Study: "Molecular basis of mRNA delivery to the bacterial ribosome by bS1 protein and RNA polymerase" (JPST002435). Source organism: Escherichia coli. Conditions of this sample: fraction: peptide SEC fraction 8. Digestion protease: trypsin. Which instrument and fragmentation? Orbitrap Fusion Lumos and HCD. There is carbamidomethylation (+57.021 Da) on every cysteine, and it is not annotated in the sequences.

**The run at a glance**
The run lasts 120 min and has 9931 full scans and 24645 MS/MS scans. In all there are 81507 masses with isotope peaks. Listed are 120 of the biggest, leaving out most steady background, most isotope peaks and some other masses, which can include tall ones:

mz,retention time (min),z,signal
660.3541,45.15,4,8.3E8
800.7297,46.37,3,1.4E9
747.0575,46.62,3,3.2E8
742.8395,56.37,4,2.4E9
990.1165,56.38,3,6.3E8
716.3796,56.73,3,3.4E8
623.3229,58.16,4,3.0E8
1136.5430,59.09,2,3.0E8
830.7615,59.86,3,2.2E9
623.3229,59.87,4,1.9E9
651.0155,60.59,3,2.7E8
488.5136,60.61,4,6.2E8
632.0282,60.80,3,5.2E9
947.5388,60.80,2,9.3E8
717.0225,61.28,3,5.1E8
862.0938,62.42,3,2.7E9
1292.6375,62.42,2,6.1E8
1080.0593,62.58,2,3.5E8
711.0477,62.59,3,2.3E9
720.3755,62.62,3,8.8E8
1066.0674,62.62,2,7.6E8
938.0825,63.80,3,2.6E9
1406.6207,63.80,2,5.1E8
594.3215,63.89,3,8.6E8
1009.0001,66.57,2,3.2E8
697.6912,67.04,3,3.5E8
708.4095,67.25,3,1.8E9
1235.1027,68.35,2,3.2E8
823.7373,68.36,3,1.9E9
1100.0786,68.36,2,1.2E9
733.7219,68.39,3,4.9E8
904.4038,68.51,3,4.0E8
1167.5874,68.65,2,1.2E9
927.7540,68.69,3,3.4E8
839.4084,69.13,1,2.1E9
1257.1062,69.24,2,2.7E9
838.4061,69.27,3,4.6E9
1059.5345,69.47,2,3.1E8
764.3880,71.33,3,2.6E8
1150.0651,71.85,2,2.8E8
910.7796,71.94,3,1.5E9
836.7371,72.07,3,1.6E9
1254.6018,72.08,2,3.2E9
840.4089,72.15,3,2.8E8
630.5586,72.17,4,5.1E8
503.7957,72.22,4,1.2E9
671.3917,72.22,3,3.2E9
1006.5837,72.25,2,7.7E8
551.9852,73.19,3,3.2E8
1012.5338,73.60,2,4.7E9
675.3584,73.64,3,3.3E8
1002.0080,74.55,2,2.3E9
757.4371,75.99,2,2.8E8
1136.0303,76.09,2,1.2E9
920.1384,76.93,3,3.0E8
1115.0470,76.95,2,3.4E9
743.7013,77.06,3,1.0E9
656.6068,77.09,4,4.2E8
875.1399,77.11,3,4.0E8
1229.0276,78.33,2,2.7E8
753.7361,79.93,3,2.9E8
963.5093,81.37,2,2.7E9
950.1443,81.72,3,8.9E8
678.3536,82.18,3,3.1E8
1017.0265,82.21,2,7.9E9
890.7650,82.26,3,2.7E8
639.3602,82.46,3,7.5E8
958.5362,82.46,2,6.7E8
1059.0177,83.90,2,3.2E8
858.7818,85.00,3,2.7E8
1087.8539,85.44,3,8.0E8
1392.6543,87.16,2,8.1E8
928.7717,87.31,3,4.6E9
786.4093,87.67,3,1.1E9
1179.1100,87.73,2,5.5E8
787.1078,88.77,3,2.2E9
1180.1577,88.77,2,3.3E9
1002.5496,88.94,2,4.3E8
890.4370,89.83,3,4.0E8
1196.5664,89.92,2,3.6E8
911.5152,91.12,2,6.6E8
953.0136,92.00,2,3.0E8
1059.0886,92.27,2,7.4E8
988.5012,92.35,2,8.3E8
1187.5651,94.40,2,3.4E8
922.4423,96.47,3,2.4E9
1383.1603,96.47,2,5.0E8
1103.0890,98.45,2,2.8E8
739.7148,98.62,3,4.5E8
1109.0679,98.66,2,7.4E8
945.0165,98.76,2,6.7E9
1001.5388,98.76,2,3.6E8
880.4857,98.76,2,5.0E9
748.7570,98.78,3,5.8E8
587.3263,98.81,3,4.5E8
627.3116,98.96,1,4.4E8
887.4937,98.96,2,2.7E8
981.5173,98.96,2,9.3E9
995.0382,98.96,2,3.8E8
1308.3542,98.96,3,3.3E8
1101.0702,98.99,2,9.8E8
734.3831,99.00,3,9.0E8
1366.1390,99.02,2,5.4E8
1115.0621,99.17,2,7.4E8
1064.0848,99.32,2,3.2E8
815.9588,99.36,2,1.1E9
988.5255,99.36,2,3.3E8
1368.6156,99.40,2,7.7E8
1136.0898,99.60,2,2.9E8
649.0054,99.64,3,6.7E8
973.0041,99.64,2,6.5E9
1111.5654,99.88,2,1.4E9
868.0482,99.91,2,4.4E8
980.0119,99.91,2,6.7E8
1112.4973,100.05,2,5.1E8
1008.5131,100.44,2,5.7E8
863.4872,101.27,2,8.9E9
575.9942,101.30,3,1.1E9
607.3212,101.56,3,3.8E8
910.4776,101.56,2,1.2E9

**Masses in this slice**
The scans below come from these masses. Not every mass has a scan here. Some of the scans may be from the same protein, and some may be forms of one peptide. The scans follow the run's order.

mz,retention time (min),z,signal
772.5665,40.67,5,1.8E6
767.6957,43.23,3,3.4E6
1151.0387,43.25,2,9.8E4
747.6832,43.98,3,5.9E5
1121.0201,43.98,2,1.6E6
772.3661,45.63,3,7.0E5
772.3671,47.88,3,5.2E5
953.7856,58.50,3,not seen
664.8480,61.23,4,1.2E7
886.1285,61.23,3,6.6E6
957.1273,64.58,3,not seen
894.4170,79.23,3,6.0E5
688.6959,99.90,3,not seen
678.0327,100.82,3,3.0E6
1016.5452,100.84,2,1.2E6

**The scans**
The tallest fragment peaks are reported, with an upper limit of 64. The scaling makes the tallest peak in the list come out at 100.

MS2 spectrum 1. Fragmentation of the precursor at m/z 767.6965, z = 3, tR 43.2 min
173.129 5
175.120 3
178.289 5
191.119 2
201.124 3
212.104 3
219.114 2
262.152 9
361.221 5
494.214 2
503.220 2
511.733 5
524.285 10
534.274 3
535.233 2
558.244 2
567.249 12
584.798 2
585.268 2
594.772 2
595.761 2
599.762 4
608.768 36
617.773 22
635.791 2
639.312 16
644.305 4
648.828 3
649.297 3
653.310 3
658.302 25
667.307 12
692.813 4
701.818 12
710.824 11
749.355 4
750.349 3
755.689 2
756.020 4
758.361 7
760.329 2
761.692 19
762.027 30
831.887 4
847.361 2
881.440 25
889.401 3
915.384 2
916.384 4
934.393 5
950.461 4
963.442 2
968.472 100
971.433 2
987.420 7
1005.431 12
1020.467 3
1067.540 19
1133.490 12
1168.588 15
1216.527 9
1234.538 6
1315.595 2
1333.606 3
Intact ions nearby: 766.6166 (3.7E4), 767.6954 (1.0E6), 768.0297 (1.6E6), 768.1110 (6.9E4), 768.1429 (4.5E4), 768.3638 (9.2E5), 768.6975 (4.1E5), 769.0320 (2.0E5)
Peak identities:
  175.120 y1
  262.152 y2
  361.221 y3
  524.285 y4
  639.312 y5
  881.440 y7
  968.472 y8
  1067.540 y9
  534.274 y9++
  1168.588 y10
  584.798 y10++
  648.828 y11++
  219.114 b2
  760.329 b7
  847.361 b8
  934.393 b9
  1005.431 b10
  503.220 b10++
  1133.490 b11
  567.249 b11++
  1234.538 b12
  617.773 b12++
  1333.606 b13
  667.307 b13++
  710.824 b14++
  831.887 b16++
  889.401 b17++
  1020.467 b19++
  750.349 y6-H2O
  950.461 y8-H2O
  916.384 b9-H2O
  987.420 b10-H2O
  494.214 b10-H2O++
  558.244 b11-H2O++
  1216.527 b12-H2O
  608.768 b12-H2O++
  1315.595 b13-H2O
  658.302 b13-H2O++
  701.818 b14-H2O++
  758.361 b15-H2O++
  191.119 a2
  761.692 p-H2O+++
  762.027 p-NH3+++
  173.129 TV-CO internal
  201.124 TV internal
Best match: FASTHTDSSAQTVSLEDYVSR
ID confidence: 0.99
Close rivals: none
Source protein: Chaperone protein HtpG (htpG, P0A6Z5)

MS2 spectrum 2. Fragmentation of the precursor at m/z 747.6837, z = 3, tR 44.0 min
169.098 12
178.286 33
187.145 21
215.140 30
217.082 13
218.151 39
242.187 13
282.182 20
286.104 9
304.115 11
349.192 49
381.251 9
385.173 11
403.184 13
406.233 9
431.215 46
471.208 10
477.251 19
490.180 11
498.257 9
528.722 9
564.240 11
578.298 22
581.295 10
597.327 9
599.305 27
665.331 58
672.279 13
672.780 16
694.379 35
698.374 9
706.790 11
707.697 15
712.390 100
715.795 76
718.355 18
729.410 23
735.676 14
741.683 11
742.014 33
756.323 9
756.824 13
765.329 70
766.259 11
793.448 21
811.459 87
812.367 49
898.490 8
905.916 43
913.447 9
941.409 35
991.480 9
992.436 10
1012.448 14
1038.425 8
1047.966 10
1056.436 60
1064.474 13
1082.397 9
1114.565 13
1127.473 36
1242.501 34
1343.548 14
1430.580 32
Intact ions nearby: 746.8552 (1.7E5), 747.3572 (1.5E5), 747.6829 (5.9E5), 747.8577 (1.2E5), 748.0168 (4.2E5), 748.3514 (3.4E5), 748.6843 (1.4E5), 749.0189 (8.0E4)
Peak identities:
  218.151 y2
  349.192 y3
  477.251 y4
  578.298 y5
  665.331 y6
  812.367 y7
  941.409 y8
  471.208 y8++
  1056.436 y9
  528.722 y9++
  1127.473 y10
  564.240 y10++
  1242.501 y11
  1343.548 y12
  672.279 y12++
  1430.580 y13
  715.795 y13++
  765.329 y14++
  905.916 y17++
  1064.474 y20++
  215.140 b2
  431.215 b4
  599.305 b6
  712.390 b7
  811.459 b8
  898.490 b9
  1114.565 b11
  992.436 y9-CH4SO
  1038.425 y9-H2O
  706.790 y13-H2O++
  756.323 y14-H2O++
  581.295 b6-H2O
  694.379 b7-H2O
  793.448 b8-H2O
  187.145 a2
  741.683 p-H2O+++
  742.014 p-NH3+++
  169.098 PA internal
  217.082 TD internal
  282.182 PAI internal
  286.104 STD-H2O internal
  304.115 STD internal
  381.251 PAIV internal
  385.173 DTPA internal
  403.184 VSTD internal
  672.780 y12++ iso1
  756.824 y14-H2O++ iso1
Best match: LTDTPAIVSTDADEM(+15.99)STQMAK
ID confidence: 0.99
Close rivals: none
Source protein: Chaperone protein HtpG (htpG, P0A6Z5)

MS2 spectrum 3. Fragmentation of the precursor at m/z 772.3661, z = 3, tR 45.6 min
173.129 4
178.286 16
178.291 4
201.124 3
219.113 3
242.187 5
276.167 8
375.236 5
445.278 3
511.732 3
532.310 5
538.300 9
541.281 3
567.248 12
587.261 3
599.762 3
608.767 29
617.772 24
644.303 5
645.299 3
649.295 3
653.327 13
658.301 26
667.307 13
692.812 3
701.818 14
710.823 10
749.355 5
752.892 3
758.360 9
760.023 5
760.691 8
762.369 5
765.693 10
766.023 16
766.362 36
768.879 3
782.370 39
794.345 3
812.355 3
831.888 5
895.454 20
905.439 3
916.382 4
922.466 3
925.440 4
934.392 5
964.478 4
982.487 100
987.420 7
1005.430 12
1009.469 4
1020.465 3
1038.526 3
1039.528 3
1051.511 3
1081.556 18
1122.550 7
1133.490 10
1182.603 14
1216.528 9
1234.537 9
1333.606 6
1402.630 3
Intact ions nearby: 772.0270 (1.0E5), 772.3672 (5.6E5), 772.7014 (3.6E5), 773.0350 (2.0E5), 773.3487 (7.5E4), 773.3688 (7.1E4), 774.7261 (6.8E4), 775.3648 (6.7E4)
Against scan 1, this peptide measures about 14.01 Da heavier. Recurring here: that scan's b11++, b12, b12++, b13, b13++, b14++, b16++ and b19++. Shifted by that mass: that scan's y2 to 276.167, y3 to 375.236, y4 to 538.300, y5 to 653.327, y7 to 895.454.
Peak identities:
  276.167 y2
  375.236 y3
  538.300 y4
  653.327 y5
  782.370 y6
  895.454 y7
  982.487 y8
  1081.556 y9
  541.281 y9++
  1182.603 y10
  219.113 b2
  645.299 b6
  934.392 b9
  1005.430 b10
  1133.490 b11
  567.248 b11++
  1234.537 b12
  617.772 b12++
  1333.606 b13
  667.307 b13++
  710.823 b14++
  831.888 b16++
  1020.465 b19++
  964.478 y8-H2O
  916.382 b9-H2O
  987.420 b10-H2O
  1216.528 b12-H2O
  608.767 b12-H2O++
  658.301 b13-H2O++
  1402.630 b14-H2O
  701.818 b14-H2O++
  758.360 b15-H2O++
  766.362 p-H2O+++
  173.129 TV-CO internal
  201.124 TV internal
Best match: FASTHTDSSAQTVSLEDYVSR(+14.02)
ID confidence: 0.90
Close rivals: none
Source protein: Chaperone protein HtpG (htpG, P0A6Z5)

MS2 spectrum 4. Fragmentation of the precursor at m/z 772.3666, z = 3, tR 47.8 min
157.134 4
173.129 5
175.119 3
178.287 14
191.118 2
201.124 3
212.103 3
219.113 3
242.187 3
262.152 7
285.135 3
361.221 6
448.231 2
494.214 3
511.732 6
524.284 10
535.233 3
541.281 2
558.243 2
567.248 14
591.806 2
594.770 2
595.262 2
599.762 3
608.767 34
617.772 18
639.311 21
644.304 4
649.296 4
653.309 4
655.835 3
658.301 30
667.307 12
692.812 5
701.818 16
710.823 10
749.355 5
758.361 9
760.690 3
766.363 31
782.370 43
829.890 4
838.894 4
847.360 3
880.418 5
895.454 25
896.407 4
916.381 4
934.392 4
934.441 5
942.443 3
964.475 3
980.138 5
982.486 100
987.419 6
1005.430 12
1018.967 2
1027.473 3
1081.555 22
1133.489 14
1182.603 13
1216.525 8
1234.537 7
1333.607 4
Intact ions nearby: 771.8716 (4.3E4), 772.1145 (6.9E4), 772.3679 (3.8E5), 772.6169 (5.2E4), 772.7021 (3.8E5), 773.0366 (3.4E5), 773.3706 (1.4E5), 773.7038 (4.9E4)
The same precursor as scan 3, but 2 min later. A modification may sit on another residue here, which would move the fragments between the two sites. Recurring here: that scan's b13++, b14++, y6, y7, y8, y9, y9++ and y10.
Peak identities:
  175.119 y1
  262.152 y2
  361.221 y3
  524.284 y4
  639.311 y5
  782.370 y6
  895.454 y7
  448.231 y7++
  982.486 y8
  1081.555 y9
  541.281 y9++
  1182.603 y10
  591.806 y10++
  655.835 y11++
  219.113 b2
  847.360 b8
  934.392 b9
  1005.430 b10
  1133.489 b11
  567.248 b11++
  1234.537 b12
  617.772 b12++
  1333.607 b13
  667.307 b13++
  710.823 b14++
  838.894 b16++
  896.407 b17++
  1027.473 b19++
  964.475 y8-H2O
  916.381 b9-H2O
  987.419 b10-H2O
  494.214 b10-H2O++
  558.243 b11-H2O++
  1216.525 b12-H2O
  608.767 b12-H2O++
  658.301 b13-H2O++
  701.818 b14-H2O++
  758.361 b15-H2O++
  829.890 b16-H2O++
  1018.967 b19-NH3++
  191.118 a2
  766.363 p-H2O+++
  173.129 TV-CO internal
  201.124 TV internal
Best match: FASTHTDSSAQTVSLE(+14.02)DYVSR
ID confidence: 0.90
Close rivals: none
Source protein: Chaperone protein HtpG (htpG, P0A6Z5)

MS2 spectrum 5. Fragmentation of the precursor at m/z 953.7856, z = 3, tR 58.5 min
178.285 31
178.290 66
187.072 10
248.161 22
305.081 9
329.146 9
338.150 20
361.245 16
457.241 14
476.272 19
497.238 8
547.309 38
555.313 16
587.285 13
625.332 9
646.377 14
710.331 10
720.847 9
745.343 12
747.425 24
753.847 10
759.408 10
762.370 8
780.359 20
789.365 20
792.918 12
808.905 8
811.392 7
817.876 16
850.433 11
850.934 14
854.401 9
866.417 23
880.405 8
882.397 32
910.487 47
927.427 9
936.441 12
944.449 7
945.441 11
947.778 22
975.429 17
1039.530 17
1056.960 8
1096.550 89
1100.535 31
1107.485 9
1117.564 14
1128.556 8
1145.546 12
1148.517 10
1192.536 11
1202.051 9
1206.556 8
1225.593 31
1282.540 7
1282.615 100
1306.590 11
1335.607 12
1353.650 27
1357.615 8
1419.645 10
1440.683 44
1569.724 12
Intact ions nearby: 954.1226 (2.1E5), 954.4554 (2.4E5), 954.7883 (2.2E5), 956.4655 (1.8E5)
Peak identities:
  248.161 y2
  361.245 y3
  476.272 y4
  547.309 y5
  646.377 y6
  747.425 y7
  910.487 y8
  1039.530 y9
  1096.550 y10
  1225.593 y11
  1282.615 y12
  1353.650 y13
  1440.683 y14
  720.847 y14++
  1569.724 y15
  880.405 y16++
  1202.051 y22++
  329.146 b4
  457.241 b5
  854.401 b9
  1100.535 b11
  1419.645 b13
  710.331 b13++
  753.847 b14++
  789.365 b15++
  817.876 b16++
  882.397 b17++
  975.429 b19++
  1056.960 b20++
  1107.485 b21++
  1192.536 b23++
  1306.590 b25++
  780.359 b8-NH3
  936.441 b10-NH3
  947.778 p-H2O+++
  187.072 GE internal
  338.150 FW(+3.99) internal
  497.238 PENGV internal
Best match: AAGEKPENGVFW(+3.99)ESAGEGEYTVADITK
ID confidence: 0.90
Close rivals: none
Source protein: Chaperone protein HtpG (htpG, P0A6Z5)

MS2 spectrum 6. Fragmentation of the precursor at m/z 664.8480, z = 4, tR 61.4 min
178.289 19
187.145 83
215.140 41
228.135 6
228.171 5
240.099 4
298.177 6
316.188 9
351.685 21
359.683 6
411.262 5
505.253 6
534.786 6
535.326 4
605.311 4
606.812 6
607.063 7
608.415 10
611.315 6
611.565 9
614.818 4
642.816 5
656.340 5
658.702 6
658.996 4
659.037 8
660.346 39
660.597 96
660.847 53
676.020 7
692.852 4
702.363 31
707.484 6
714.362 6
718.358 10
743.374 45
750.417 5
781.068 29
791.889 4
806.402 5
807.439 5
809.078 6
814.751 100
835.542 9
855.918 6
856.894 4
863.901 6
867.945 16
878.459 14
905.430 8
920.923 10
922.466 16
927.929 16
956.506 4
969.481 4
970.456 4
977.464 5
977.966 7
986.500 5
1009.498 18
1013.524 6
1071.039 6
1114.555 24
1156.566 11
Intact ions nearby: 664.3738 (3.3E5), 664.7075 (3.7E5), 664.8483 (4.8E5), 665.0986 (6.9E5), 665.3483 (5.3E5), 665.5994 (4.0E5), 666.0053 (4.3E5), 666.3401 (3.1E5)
Peak identities:
  878.459 y16++
  956.506 y18++
  1013.524 y19++
  676.020 y19+++
  1071.039 y20++
  714.362 y20+++
  1114.555 y21++
  743.374 y21+++
  781.068 y22+++
  814.751 y23+++
  611.315 y23++++
  215.140 b2
  316.188 b3
  298.177 b3-H2O
  411.262 b4-H2O
  187.145 a2
  660.346 p-H2O++++
  660.597 p-NH3++++
  611.565 y23++++ iso1
  660.847 p-NH3++++ iso1
Best match: TLTISDNGVGMTRDEVIDHLGTIAK
ID confidence: 0.90
Close rivals: none
Source protein: Chaperone protein HtpG (htpG, P0A6Z5)

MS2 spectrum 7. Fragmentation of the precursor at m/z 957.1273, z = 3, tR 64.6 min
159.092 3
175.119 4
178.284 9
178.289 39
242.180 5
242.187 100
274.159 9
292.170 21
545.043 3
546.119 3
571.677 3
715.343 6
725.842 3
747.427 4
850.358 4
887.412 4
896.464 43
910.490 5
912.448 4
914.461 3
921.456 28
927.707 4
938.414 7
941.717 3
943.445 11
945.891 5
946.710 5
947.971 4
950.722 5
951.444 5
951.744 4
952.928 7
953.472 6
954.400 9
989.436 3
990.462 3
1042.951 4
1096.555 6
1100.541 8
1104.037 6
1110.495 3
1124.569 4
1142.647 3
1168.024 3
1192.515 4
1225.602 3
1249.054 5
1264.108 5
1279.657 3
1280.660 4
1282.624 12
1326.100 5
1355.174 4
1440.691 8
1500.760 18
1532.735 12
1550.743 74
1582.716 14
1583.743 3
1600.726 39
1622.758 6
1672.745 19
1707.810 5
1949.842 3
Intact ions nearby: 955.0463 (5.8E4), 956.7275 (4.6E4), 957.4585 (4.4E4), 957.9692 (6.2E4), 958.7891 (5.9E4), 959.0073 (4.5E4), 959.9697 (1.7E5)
Peak identities:
  274.159 y5++
  747.427 y7
  910.490 y8
  1096.555 y10
  1225.602 y11
  1282.624 y12
  1440.691 y14
  1583.743 y15
  953.472 b10
  1100.541 b11
  715.343 b13++
  887.412 b17++
  951.444 p-NH3+++
  159.092 W immonium
Best match: AAGEKPENGVFWE(+14.02)SAGEGEYTVADITK
ID confidence: 0.40
Close rivals: none
Source protein: Chaperone protein HtpG (htpG, P0A6Z5), if the peptide is right

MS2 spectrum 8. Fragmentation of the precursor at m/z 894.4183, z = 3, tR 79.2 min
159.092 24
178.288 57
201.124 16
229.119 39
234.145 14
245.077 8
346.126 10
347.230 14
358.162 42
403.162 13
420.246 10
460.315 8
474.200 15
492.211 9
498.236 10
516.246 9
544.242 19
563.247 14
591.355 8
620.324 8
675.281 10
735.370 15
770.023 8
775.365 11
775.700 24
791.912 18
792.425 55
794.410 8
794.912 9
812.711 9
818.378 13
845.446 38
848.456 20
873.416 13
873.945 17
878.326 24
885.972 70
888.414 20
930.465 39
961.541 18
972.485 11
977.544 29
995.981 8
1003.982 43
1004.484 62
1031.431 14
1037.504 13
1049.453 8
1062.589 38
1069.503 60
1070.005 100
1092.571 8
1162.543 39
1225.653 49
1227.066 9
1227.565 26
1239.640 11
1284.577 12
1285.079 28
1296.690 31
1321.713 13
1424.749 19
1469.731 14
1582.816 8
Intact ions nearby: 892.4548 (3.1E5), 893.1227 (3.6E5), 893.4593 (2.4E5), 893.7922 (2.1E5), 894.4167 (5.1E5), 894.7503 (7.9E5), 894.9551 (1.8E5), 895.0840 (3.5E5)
Peak identities:
  234.145 y2
  420.246 y4
  792.425 y7
  977.544 y9
  1092.571 y10
  1239.640 y11
  620.324 y11++
  1469.731 y13
  735.370 y13++
  1582.816 y14
  791.912 y14++
  930.465 y16++
  1003.982 y17++
  1069.503 y18++
  1162.543 y19++
  775.365 y19+++
  1227.066 y20++
  818.378 y20+++
  1284.577 y21++
  229.119 b2
  358.162 b3
  544.242 b4
  675.281 b5
  1037.504 y18-CH4SO++
  201.124 a2
  516.246 a4
  888.414 p-H2O+++
  159.092 W immonium
  775.700 y19+++ iso1
  1004.484 y17++ iso1
  1070.005 y18++ iso1
  1285.079 y21++ iso1
Best match: IDEWMM(+15.99)NYLTEFDGKPFQSVSK
ID confidence: 0.98
Close rivals: none
Source protein: Chaperone protein HtpG (htpG, P0A6Z5)

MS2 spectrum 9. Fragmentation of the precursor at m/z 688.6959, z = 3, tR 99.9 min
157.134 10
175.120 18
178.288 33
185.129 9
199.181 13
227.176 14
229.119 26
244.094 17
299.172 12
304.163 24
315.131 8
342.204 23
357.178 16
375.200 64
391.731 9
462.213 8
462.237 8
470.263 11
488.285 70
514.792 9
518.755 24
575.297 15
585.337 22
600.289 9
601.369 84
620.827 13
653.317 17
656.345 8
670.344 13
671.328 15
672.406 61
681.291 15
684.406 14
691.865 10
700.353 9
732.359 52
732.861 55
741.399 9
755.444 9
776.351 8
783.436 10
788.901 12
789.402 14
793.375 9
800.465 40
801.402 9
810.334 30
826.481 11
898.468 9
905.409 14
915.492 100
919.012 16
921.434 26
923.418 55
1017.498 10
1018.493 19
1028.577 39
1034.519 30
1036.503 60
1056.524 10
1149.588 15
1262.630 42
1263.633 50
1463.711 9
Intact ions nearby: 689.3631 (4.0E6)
Peak identities:
  175.120 y1
  304.163 y2
  375.200 y3
  488.285 y4
  601.369 y5
  672.406 y6
  800.465 y7
  915.492 y8
  1028.577 y9
  514.792 y9++
  681.291 b5
  810.334 b6
  923.418 b7
  1036.503 b8
  1149.588 b9
  1463.711 b12
  783.436 y7-NH3
  391.731 y7-H2O++
  898.468 y8-NH3
  905.409 b7-H2O
  1018.493 b8-H2O
  157.134 AL-CO internal
  185.129 AL internal
  199.181 LL-CO internal
  227.176 LL internal
  229.119 VE internal
  244.094 DQ internal
  315.131 DQA internal
  342.204 VEL internal
  357.178 LDQ internal
  470.263 LLDQ internal
Best match: FSEW(+31.99)VELLLDQALLAER
ID confidence: 0.80
Close rivals: none
Source protein: Chaperone protein HtpG (htpG, P0A6Z5), if the peptide is right

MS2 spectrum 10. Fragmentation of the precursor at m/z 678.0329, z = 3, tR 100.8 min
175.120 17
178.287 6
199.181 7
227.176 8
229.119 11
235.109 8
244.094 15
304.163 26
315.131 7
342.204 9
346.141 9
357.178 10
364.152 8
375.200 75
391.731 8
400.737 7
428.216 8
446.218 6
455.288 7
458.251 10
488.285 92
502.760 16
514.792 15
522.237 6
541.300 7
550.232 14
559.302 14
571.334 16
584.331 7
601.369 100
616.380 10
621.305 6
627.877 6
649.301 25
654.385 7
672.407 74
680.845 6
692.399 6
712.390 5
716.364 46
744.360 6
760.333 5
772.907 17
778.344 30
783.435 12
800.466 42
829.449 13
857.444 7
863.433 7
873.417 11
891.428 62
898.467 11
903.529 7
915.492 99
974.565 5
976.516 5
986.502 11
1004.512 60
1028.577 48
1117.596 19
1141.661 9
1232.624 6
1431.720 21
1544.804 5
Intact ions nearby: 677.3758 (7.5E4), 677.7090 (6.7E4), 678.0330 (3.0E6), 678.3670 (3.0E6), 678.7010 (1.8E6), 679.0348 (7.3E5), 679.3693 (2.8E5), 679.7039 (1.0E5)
Peak identities:
  175.120 y1
  304.163 y2
  375.200 y3
  488.285 y4
  601.369 y5
  672.407 y6
  800.466 y7
  400.737 y7++
  915.492 y8
  458.251 y8++
  1028.577 y9
  514.792 y9++
  1141.661 y10
  571.334 y10++
  627.877 y11++
  692.399 y12++
  235.109 b2
  364.152 b3
  550.232 b4
  649.301 b5
  778.344 b6
  891.428 b7
  1004.512 b8
  1117.596 b9
  1232.624 b10
  1431.720 b12
  1544.804 b13
  783.435 y7-NH3
  391.731 y7-H2O++
  898.467 y8-NH3
  346.141 b3-H2O
  760.333 b6-H2O
  873.417 b7-H2O
  986.502 b8-H2O
  522.237 a4
  621.305 a5
  863.433 a7
  976.516 a8
  199.181 LL-CO internal
  227.176 LL internal
  229.119 VE internal
  244.094 DQ internal
  315.131 DQA internal
  342.204 VEL internal
  357.178 LDQ internal
  428.216 LDQA internal
  455.288 VELL internal
Best match: FSEWVELLLDQALLAER
ID confidence: 0.99
Close rivals: none
Source protein: Chaperone protein HtpG (htpG, P0A6Z5)

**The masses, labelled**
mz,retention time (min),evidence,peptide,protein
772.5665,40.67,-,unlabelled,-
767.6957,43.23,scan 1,FASTHTDSSAQTVSLEDYVSR,htpG
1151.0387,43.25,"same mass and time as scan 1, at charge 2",FASTHTDSSAQTVSLEDYVSR,htpG
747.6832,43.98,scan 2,LTDTPAIVSTDADEM(+15.99)STQMAK,htpG
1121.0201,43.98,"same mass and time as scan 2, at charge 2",LTDTPAIVSTDADEM(+15.99)STQMAK,htpG
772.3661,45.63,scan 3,FASTHTDSSAQTVSLEDYVSR(+14.02),htpG
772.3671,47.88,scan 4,FASTHTDSSAQTVSLE(+14.02)DYVSR,htpG
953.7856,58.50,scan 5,AAGEKPENGVFW(+3.99)ESAGEGEYTVADITK,htpG
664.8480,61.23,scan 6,TLTISDNGVGMTRDEVIDHLGTIAK,htpG
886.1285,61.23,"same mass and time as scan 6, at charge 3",TLTISDNGVGMTRDEVIDHLGTIAK,htpG
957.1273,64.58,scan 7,AAGEKPENGVFWE(+14.02)SAGEGEYTVADITK (only a guess),"htpG, if the peptide is right"
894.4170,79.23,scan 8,IDEWMM(+15.99)NYLTEFDGKPFQSVSK,htpG
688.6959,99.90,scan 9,FSEW(+31.99)VELLLDQALLAER (uncertain),"htpG, if the peptide is right"
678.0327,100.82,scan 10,FSEWVELLLDQALLAER,htpG
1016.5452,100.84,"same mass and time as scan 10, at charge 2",FSEWVELLLDQALLAER,htpG

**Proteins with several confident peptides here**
- Scans 1, 2, 3, 4, 5, 6, 8 and 10: 6 peptides of Chaperone protein HtpG (htpG, P0A6Z5). These scans cover residues 75-99, 143-169, 402-422, 464-485, 532-552 and 589-605 of its 624 residues. Scans 7 and 9 may belong here too.